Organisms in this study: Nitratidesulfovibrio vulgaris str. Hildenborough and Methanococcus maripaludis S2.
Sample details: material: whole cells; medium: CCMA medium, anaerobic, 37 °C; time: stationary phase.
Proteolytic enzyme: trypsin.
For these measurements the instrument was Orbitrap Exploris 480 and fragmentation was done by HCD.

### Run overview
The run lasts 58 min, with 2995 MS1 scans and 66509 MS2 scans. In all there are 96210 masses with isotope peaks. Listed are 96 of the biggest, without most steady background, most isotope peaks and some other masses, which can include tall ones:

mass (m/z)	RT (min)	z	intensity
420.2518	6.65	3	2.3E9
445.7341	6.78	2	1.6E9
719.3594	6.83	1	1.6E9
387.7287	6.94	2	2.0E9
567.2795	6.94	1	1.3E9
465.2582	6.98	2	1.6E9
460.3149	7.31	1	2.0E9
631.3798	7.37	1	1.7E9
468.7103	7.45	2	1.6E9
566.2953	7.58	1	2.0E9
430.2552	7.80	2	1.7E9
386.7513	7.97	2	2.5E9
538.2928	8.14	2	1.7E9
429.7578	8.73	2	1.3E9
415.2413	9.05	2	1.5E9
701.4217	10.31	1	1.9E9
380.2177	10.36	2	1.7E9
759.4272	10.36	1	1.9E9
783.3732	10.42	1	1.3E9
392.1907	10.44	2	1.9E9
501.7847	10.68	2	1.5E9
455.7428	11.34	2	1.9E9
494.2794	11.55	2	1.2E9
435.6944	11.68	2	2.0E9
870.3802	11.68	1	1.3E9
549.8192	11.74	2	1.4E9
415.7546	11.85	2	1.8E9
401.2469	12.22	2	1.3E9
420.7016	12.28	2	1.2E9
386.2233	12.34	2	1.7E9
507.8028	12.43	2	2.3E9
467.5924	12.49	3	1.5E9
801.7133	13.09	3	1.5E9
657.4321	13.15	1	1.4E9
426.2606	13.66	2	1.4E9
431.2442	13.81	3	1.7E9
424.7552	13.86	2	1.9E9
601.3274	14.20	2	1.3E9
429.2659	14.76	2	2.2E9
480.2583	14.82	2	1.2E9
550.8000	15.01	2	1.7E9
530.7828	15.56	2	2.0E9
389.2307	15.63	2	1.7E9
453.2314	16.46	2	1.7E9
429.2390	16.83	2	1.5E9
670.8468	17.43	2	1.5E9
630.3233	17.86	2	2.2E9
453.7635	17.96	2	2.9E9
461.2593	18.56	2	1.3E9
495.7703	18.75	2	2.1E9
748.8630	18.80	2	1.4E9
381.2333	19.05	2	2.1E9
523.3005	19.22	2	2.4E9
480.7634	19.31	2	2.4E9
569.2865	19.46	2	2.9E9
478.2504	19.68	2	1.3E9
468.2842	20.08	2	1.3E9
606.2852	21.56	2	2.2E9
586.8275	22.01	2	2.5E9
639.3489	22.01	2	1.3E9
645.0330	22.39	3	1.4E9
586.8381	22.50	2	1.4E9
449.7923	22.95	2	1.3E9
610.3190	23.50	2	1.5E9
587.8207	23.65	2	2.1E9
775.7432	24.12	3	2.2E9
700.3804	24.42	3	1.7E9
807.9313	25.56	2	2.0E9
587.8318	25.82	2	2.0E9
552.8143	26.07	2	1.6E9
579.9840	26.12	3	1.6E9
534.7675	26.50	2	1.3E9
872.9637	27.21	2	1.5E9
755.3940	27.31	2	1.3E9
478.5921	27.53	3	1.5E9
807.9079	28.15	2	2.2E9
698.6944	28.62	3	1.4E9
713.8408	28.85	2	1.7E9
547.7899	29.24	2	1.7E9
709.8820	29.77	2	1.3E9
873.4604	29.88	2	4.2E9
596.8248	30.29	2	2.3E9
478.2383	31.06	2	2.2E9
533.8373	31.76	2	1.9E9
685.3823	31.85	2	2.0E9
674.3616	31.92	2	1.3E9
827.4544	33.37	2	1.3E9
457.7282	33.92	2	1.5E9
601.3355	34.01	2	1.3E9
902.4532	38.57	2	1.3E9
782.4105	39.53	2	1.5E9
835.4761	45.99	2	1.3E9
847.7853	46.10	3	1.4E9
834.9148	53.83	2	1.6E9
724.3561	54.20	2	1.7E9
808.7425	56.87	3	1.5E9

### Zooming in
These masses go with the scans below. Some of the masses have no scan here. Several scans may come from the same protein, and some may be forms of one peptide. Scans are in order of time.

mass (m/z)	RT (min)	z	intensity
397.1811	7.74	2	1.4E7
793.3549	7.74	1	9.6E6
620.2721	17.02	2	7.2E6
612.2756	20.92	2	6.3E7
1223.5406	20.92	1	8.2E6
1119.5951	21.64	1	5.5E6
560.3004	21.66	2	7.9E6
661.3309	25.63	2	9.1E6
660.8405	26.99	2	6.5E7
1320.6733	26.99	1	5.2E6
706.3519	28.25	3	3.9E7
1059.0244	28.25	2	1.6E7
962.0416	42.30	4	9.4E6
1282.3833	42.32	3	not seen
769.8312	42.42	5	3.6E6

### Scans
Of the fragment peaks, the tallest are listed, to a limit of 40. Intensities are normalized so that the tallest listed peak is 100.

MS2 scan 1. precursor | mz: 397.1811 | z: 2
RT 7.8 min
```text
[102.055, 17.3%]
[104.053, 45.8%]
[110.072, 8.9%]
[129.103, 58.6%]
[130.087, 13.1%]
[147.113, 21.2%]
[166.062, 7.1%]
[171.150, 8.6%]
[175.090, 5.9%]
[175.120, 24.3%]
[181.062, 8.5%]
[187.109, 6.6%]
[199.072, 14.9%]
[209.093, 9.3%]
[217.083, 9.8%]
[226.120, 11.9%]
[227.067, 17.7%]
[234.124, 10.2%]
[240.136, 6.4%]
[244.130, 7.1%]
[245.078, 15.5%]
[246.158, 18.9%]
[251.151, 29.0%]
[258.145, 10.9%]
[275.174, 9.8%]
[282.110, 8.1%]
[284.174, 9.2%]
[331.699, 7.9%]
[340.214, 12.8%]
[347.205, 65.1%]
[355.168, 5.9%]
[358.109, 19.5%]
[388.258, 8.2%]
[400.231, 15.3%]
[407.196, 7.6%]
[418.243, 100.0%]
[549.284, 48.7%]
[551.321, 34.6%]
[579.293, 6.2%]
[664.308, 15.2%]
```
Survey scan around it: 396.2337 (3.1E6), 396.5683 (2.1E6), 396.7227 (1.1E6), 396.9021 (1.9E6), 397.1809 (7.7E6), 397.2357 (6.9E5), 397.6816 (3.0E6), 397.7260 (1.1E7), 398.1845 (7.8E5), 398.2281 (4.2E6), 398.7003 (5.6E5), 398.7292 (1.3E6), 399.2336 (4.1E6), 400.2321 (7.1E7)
Proposed sequence: EDMATAR [almost certain]
Source protein: Methyl-accepting chemotaxis protein (DVU_2738, Q727W6, Nitratidesulfovibrio vulgaris)
Fragment assignments: a1 (102.055), imm(M) (104.053), y1 (175.120), a2 (217.083), int ATA-H2O (226.120), b2-H2O (227.067), int ATA (244.130), b2 (245.078), y2 (246.158), y3 (347.205), b3-H2O (358.109), y4-H2O (400.231), y4 (418.243), y5 (549.284), y6 (664.308)

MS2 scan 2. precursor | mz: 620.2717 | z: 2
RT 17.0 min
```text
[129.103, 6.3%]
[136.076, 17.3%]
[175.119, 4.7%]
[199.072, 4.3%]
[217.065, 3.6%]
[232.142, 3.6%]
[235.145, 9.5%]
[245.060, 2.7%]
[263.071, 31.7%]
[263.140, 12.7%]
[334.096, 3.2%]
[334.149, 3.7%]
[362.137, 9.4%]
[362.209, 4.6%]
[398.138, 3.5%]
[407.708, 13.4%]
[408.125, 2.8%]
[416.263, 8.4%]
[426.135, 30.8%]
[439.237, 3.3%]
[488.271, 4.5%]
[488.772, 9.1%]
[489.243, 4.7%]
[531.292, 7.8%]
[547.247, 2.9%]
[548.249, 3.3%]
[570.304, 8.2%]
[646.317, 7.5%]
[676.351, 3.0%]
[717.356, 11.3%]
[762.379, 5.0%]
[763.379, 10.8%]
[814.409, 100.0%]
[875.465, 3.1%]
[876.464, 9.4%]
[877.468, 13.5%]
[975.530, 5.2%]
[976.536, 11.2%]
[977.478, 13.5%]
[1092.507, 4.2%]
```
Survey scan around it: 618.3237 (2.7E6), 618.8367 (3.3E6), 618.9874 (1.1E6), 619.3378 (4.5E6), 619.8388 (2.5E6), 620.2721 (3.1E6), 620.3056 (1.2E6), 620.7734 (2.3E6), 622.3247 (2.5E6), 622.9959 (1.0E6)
Proposed sequence: M(+15.99)DYPADDAIGR [almost certain]
Source protein: Methyl-accepting chemotaxis protein (DVU_2738, Q727W6, Nitratidesulfovibrio vulgaris)
Fragment assignments: imm(Y) (136.076), y1 (175.119), b2-CH4SO (199.072), y2 (232.142), b2-H2O (245.060), b2 (263.071), b3-CH4SO (362.137), a3 (398.138), y8²⁺ (407.708), b3-H2O (408.125), y4 (416.263), b3 (426.135), y9²⁺ (489.243), y5 (531.292), y6 (646.317), y7 (717.356), y8 (814.409), y9 (977.478), y10 (1092.507)

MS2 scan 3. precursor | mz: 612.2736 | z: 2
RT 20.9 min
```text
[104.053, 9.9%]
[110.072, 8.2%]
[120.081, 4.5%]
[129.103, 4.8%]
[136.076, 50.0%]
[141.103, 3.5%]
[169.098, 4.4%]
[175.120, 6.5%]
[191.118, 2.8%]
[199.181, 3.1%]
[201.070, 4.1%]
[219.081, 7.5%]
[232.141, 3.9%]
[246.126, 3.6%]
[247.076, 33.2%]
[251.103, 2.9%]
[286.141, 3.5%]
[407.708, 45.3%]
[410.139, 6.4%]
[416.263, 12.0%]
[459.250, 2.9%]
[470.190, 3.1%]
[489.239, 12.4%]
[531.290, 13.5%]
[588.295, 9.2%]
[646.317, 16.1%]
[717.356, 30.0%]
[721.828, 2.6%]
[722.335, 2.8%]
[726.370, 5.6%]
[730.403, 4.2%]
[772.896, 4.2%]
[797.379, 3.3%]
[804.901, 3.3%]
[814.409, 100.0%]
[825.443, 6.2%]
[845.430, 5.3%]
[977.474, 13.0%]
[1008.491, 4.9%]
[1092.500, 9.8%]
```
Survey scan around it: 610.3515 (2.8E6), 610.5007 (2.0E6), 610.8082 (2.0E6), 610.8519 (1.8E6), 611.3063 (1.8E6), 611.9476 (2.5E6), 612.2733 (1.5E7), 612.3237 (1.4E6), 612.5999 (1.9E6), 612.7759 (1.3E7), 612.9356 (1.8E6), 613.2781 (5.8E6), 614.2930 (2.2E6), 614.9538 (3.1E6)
Relative to scan 2, this peptide measures about 16.00 Da lighter. Recurring here: that scan's y5, y6, y7, y8, y8²⁺, y9, y9²⁺ and y10. Moved by the same mass: that scan's b2 to 247.076, b3 to 410.139.
Proposed sequence: MDYPADDAIGR [almost certain]
Source protein: Methyl-accepting chemotaxis protein (DVU_2738, Q727W6, Nitratidesulfovibrio vulgaris)
Fragment assignments: imm(M) (104.053), imm(Y) (136.076), int PA-CO (141.103), int PA (169.098), y1 (175.120), a2 (219.081), y2 (232.141), b2 (247.076), y8²⁺ (407.708), b3 (410.139), y4 (416.263), int PADDA (470.190), y9²⁺ (489.239), y5 (531.290), y6 (646.317), y7 (717.356), y8-NH3 (797.379), y8 (814.409), y9 (977.474), y10 (1092.500)

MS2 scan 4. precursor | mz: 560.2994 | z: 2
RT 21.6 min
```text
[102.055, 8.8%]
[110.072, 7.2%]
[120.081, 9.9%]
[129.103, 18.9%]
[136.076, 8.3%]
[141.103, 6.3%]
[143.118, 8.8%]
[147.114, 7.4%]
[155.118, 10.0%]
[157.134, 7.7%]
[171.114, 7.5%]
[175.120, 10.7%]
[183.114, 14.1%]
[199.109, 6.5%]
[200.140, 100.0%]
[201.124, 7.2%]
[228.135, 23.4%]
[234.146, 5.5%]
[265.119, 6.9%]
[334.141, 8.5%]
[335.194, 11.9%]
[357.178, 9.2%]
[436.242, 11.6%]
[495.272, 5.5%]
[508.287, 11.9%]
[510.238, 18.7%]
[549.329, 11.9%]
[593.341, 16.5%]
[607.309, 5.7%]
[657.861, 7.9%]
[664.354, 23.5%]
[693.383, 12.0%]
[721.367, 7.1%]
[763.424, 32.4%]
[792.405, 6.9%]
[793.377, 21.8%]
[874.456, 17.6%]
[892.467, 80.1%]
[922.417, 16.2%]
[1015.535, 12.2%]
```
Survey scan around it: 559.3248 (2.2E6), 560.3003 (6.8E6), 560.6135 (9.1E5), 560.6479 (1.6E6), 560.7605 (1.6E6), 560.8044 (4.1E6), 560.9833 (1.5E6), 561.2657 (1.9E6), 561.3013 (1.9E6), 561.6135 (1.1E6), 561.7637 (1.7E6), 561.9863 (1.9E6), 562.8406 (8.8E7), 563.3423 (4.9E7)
Proposed sequence: NIEVDLTTSK [almost certain]
Source protein: Methyl-accepting chemotaxis protein (DVU_2738, Q727W6, Nitratidesulfovibrio vulgaris)
Fragment assignments: imm(E) (102.055), y1-H2O (129.103), y1 (147.114), a2 (200.140), b2 (228.135), y2 (234.146), y3 (335.194), b3 (357.178), y4 (436.242), y5 (549.329), y6 (664.354), y7 (763.424), y8-H2O (874.456), y8 (892.467)

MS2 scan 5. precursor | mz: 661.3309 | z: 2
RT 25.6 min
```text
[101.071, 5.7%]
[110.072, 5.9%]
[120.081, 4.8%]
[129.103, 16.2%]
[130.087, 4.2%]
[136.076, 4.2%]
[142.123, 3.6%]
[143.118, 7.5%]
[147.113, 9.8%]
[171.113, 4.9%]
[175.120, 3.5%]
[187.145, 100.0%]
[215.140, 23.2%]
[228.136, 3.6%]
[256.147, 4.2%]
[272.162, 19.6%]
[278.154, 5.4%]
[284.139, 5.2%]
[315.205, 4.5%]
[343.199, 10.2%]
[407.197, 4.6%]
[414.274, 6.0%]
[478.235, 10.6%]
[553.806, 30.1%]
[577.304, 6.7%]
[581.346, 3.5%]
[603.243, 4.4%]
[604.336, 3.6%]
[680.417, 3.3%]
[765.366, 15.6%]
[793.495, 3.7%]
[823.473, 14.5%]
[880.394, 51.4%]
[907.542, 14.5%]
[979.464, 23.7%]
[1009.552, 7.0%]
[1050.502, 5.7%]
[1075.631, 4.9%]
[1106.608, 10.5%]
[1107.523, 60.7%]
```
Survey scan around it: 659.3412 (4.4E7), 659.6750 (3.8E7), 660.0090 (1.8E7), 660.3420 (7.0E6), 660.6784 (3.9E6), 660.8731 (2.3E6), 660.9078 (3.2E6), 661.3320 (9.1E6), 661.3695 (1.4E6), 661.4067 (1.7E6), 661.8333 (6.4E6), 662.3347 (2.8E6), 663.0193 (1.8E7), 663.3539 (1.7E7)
Proposed sequence: TIGAVN(+0.98)GMVAEMK [almost certain]
Source protein: Methyl-accepting chemotaxis protein (DVU_2738, Q727W6, Nitratidesulfovibrio vulgaris)
Fragment assignments: y1-H2O (129.103), y1-NH3 (130.087), int IG-CO (143.118), y1 (147.113), int IG (171.113), a2 (187.145), b2 (215.140), int GAV (228.136), b3 (272.162), y2 (278.154), a4 (315.205), b4 (343.199), y3 (407.197), y4 (478.235), y5 (577.304), y7 (765.366), y8 (880.394), y9 (979.464), y10 (1050.502), y11 (1107.523)

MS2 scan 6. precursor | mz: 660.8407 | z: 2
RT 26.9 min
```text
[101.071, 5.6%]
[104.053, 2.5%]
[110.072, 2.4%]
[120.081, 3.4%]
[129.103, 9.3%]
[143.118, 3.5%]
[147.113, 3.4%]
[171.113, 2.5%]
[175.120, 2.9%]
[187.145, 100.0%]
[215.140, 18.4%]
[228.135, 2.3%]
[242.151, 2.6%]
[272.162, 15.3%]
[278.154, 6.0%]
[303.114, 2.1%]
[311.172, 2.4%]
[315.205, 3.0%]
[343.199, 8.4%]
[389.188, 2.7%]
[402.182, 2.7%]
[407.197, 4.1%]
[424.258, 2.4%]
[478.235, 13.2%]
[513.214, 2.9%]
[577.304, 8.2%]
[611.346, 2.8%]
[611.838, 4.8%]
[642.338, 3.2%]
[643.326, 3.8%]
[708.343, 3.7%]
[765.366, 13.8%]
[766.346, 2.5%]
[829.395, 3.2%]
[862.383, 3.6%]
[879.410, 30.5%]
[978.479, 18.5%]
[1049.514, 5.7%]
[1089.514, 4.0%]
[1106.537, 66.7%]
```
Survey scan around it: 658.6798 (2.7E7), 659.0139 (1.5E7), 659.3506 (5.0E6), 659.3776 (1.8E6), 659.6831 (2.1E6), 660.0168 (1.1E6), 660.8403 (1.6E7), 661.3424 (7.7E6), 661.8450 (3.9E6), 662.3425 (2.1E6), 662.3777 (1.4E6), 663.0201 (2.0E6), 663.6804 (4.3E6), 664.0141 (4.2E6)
Compared with scan 5, the neutral mass is about 0.98 Da lighter. The peaks in common include that scan's b3, b4, y1, y2, y3, y4, y5 and y7. Moved by the same mass: scan 5's y8 to 879.410, y9 to 978.479, y10 to 1049.514, y11 to 1106.537.
Proposed sequence: TIGAVNGMVAEMK [almost certain]
Source protein: Methyl-accepting chemotaxis protein (DVU_2738, Q727W6, Nitratidesulfovibrio vulgaris)
Fragment assignments: imm(M) (104.053), y1-H2O (129.103), int IG-CO (143.118), y1 (147.113), int IG (171.113), a2 (187.145), b2 (215.140), int GAV (228.135), int IGA (242.151), b3 (272.162), y2 (278.154), int NGM (303.114), a4 (315.205), b4 (343.199), y3-H2O (389.188), int VNGM (402.182), y3 (407.197), b5-H2O (424.258), y4 (478.235), y5 (577.304), y6 (708.343), y7 (765.366), y8-NH3 (862.383), y8 (879.410), y9 (978.479), y10 (1049.514), y11-NH3 (1089.514), y11 (1106.537)

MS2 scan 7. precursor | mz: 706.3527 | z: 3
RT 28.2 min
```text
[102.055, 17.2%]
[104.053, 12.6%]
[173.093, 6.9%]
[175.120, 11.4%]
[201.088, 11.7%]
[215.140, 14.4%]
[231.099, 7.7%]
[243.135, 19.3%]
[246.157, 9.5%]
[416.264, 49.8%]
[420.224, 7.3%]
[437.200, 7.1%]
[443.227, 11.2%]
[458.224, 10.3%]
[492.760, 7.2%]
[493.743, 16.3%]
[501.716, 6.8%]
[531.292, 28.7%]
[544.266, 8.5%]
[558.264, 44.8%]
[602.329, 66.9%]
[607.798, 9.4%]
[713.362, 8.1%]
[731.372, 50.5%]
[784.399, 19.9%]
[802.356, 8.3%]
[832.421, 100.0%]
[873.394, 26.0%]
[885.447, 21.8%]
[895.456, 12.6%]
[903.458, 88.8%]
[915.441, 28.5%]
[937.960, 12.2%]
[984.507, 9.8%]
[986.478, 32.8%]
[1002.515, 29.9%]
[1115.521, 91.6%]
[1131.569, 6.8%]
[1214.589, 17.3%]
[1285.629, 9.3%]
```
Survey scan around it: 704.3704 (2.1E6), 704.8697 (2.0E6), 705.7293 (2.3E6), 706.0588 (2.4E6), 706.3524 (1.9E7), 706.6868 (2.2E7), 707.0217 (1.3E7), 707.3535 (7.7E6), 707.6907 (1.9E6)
Proposed sequence: IEAQRDAMAEVATEADGIAR [almost certain]
Source protein: Methyl-accepting chemotaxis protein (DVU_2738, Q727W6, Nitratidesulfovibrio vulgaris)
Fragment assignments: imm(E) (102.055), imm(M) (104.053), int AT (173.093), y1 (175.120), int EA (201.088), a2 (215.140), int TE (231.099), b2 (243.135), y2 (246.157), y4 (416.264), y9-H2O²⁺ (443.227), b8²⁺ (458.224), y10-H2O²⁺ (492.760), b9²⁺ (493.743), y5 (531.292), b10²⁺ (558.264), y6 (602.329), b11²⁺ (607.798), b6 (713.362), y7 (731.372), b7 (784.399), y8 (832.421), y9-H2O (885.447), y9 (903.458), b8 (915.441), y18²⁺ (937.960), y10-H2O (984.507), b9 (986.478), b10 (1115.521), y11 (1131.569), b11 (1214.589), b12 (1285.629)

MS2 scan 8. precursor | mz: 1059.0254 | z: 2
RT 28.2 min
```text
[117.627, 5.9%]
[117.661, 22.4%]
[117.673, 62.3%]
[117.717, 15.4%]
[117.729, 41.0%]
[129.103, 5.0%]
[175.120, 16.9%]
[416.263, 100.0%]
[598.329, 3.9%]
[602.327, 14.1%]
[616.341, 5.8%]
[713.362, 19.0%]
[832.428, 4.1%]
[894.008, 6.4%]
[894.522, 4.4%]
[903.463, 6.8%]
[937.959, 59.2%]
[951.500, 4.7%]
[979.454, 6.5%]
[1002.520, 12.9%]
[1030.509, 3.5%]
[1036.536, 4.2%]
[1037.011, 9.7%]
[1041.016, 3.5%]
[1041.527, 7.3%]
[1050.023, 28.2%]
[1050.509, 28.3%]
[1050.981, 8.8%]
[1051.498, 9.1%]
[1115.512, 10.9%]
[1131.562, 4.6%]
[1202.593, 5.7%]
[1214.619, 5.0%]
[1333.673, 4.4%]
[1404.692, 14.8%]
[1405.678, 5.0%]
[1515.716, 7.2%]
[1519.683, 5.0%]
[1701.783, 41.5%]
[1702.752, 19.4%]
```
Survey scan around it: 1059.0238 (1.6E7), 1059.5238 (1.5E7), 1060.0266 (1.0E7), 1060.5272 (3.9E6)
The same neutral mass as scan 7, in a different charge state and at about the same time. The peaks in common include that scan's b10, y1, y4, y6, y8, y9, y11 and y18²⁺.
Proposed sequence: IEAQRDAMAEVATEADGIAR [almost certain]
Source protein: Methyl-accepting chemotaxis protein (DVU_2738, Q727W6, Nitratidesulfovibrio vulgaris)
Fragment assignments: y1 (175.120), y4 (416.263), b5 (598.329), y6 (602.327), b6 (713.362), y8 (832.428), y9 (903.463), y18²⁺ (937.959), y10 (1002.520), parent-H2O²⁺ (1050.023), parent-NH3²⁺ (1050.509), b10 (1115.512), y11 (1131.562), y12 (1202.593), y14 (1404.692), b14 (1515.716), y15 (1519.683), b16 (1701.783)

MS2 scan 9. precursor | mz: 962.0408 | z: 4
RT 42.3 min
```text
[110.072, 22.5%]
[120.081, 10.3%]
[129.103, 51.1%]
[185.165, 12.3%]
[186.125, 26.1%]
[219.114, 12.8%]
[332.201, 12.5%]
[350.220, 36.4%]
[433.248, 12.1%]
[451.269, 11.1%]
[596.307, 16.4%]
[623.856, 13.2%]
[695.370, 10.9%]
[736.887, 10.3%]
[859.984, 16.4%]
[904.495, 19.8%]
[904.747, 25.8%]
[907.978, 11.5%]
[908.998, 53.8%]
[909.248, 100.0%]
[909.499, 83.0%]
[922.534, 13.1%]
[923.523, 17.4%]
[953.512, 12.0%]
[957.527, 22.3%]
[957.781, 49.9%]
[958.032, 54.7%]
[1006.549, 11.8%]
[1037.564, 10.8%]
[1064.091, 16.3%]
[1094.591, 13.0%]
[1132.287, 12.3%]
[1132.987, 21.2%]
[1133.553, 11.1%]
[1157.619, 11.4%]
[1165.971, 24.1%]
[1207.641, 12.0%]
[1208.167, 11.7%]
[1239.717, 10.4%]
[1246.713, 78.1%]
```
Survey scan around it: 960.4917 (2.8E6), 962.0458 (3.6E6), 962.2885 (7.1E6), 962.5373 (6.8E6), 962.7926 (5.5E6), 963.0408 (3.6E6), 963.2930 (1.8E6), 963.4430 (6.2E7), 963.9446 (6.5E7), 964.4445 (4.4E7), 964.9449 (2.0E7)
Proposed sequence: VIHTNTALIDLLQRPGTPADWTGKPLDILVYGQTK [highly likely]
Source protein: Methyl-accepting chemotaxis protein (DVU_2738, Q727W6, Nitratidesulfovibrio vulgaris)
Fragment assignments: imm(H) (110.072), y1-H2O (129.103), a2 (185.165), b3 (350.220), y4 (433.248), b4 (451.269), y5 (596.307), y11²⁺ (623.856), y6 (695.370), y15²⁺ (859.984), y16-NH3²⁺ (908.998), y16-NH3²⁺+i (909.499), b17²⁺ (922.534), parent-H2O⁴⁺ (957.527), parent-NH3⁴⁺ (957.781), parent-NH3⁴⁺+i (958.032), b20²⁺ (1064.091), y31³⁺ (1132.287), y32³⁺ (1165.971), b22²⁺ (1207.641), y11 (1246.713)

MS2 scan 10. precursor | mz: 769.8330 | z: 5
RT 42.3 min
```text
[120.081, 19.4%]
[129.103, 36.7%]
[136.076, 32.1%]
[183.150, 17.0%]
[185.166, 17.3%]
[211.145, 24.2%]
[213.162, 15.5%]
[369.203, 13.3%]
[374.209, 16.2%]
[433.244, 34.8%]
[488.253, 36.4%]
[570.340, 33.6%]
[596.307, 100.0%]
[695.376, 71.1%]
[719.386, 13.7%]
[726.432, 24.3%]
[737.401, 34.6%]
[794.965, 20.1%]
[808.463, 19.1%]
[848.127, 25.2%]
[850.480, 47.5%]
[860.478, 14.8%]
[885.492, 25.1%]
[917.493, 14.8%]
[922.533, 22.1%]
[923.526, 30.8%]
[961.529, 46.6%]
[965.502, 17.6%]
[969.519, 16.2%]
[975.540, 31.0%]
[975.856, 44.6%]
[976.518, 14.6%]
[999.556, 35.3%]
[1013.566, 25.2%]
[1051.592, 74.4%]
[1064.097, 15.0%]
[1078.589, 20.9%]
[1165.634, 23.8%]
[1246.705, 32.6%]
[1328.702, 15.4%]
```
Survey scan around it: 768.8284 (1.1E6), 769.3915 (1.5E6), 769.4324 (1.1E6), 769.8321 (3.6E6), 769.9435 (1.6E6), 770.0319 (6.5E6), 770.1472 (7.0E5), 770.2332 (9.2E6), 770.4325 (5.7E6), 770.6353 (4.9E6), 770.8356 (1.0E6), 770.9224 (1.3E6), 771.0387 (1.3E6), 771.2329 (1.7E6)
The same neutral mass as scan 9, at another charge and at about the same time. The peaks in common include that scan's b17²⁺, b20²⁺, y4, y5, y6 and y11.
Proposed sequence: VIHTNTALIDLLQRPGTPADWTGKPLDILVYGQTK [highly likely]
Source protein: Methyl-accepting chemotaxis protein (DVU_2738, Q727W6, Nitratidesulfovibrio vulgaris)
Fragment assignments: y1-H2O (129.103), imm(Y) (136.076), int PL-CO (183.150), a2 (185.166), int PL (211.145), b2 (213.162), b7²⁺ (369.203), y4 (433.244), y5 (596.307), y6 (695.376), b7-H2O (719.386), b7 (737.401), b14²⁺ (794.965), y7 (808.463), b8 (850.480), y24³⁺ (885.492), y16²⁺ (917.493), b17²⁺ (922.533), y26³⁺ (961.529), b27³⁺ (975.540), b20²⁺ (1064.097), b10 (1078.589), y11 (1246.705)

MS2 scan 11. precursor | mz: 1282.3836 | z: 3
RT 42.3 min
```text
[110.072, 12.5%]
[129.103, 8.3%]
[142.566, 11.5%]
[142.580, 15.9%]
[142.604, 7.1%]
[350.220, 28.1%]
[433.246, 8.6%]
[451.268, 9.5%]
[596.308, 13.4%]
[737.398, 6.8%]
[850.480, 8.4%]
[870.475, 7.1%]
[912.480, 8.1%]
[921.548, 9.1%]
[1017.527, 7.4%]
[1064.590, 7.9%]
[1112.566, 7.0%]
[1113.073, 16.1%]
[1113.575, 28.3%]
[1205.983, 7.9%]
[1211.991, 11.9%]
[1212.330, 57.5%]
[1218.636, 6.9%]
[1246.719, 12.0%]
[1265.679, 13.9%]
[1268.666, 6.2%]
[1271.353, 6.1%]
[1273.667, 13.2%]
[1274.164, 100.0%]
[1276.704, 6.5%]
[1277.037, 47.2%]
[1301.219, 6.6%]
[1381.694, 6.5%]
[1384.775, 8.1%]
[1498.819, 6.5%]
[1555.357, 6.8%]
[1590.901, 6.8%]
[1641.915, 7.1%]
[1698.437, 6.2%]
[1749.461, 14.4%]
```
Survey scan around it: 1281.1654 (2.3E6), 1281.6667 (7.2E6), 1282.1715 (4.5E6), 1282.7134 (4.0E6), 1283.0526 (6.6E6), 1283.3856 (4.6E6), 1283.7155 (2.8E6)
Same neutral mass as scan 10, at another charge and at about the same time. Shared peaks include that scan's b7, b8, y4, y5 and y11.
Proposed sequence: VIHTNTALIDLLQRPGTPADWTGKPLDILVYGQTK [about even]
Source protein: Methyl-accepting chemotaxis protein (DVU_2738, Q727W6, Nitratidesulfovibrio vulgaris), if the peptide is right
Fragment assignments: imm(H) (110.072), y1-H2O (129.103), b3 (350.220), y4 (433.246), b4 (451.268), y5 (596.308), b7 (737.398), b8 (850.480), y8 (921.548), y11 (1246.719), parent-NH3³⁺ (1276.704), b31-NH3²⁺ (1698.437)

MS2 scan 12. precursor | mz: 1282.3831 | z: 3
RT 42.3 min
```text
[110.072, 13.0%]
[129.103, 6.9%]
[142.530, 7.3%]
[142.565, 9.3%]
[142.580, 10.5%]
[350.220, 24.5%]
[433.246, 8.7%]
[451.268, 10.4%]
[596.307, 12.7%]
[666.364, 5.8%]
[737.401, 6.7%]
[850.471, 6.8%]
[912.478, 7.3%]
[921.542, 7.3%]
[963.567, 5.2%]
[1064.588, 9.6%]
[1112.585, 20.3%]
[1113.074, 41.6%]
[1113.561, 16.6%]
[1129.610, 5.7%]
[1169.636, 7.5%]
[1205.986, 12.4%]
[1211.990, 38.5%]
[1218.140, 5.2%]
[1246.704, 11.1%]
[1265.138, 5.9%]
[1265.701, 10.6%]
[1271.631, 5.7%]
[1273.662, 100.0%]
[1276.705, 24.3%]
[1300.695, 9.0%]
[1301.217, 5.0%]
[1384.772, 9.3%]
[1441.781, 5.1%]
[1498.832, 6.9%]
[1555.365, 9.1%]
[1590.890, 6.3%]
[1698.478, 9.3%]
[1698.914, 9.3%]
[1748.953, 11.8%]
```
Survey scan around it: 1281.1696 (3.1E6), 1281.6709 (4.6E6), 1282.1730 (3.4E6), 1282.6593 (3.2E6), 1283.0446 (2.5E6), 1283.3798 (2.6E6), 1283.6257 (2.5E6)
Same neutral mass as scan 10, in a different charge state and at about the same time. Shared peaks include scan 10's b7, b8, y4, y5 and y11.
Proposed sequence: VIHTNTALIDLLQRPGTPADWTGKPLDILVYGQTK [highly likely]
Source protein: Methyl-accepting chemotaxis protein (DVU_2738, Q727W6, Nitratidesulfovibrio vulgaris)
Fragment assignments: imm(H) (110.072), y1-H2O (129.103), b3 (350.220), y4 (433.246), b4 (451.268), y5 (596.307), b6 (666.364), b7 (737.401), b8 (850.471), y8 (921.542), b9 (963.567), y11 (1246.704), parent-NH3³⁺ (1276.705), y26²⁺ (1441.781)

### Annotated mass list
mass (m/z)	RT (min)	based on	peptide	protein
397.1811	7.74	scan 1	EDMATAR	Methyl-accepting chemotaxis protein (Q727W6)
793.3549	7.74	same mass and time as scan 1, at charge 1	EDMATAR	Methyl-accepting chemotaxis protein (Q727W6)
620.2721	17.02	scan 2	M(+15.99)DYPADDAIGR	Methyl-accepting chemotaxis protein (Q727W6)
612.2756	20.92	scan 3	MDYPADDAIGR	Methyl-accepting chemotaxis protein (Q727W6)
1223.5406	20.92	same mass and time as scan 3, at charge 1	MDYPADDAIGR	Methyl-accepting chemotaxis protein (Q727W6)
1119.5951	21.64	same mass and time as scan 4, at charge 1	NIEVDLTTSK	Methyl-accepting chemotaxis protein (Q727W6)
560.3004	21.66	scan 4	NIEVDLTTSK	Methyl-accepting chemotaxis protein (Q727W6)
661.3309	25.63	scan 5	TIGAVN(+0.98)GMVAEMK	Methyl-accepting chemotaxis protein (Q727W6)
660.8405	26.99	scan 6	TIGAVNGMVAEMK	Methyl-accepting chemotaxis protein (Q727W6)
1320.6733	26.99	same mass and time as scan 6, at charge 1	TIGAVNGMVAEMK	Methyl-accepting chemotaxis protein (Q727W6)
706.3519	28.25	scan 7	IEAQRDAMAEVATEADGIAR	Methyl-accepting chemotaxis protein (Q727W6)
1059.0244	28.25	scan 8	IEAQRDAMAEVATEADGIAR	Methyl-accepting chemotaxis protein (Q727W6)
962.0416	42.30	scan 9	VIHTNTALIDLLQRPGTPADWTGKPLDILVYGQTK	Methyl-accepting chemotaxis protein (Q727W6)
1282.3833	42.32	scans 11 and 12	VIHTNTALIDLLQRPGTPADWTGKPLDILVYGQTK	Methyl-accepting chemotaxis protein (Q727W6)
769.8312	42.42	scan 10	VIHTNTALIDLLQRPGTPADWTGKPLDILVYGQTK	Methyl-accepting chemotaxis protein (Q727W6)

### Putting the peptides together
- Scans 1, 2, 3, 4, 5, 6, 7, 8, 9, 10 and 12: 6 peptides of Methyl-accepting chemotaxis protein (DVU_2738, Q727W6, Nitratidesulfovibrio vulgaris). These scans cover residues 357-380, 406-447, 457-466 and 506-525 of its 801 residues. Scan 11 may belong here too.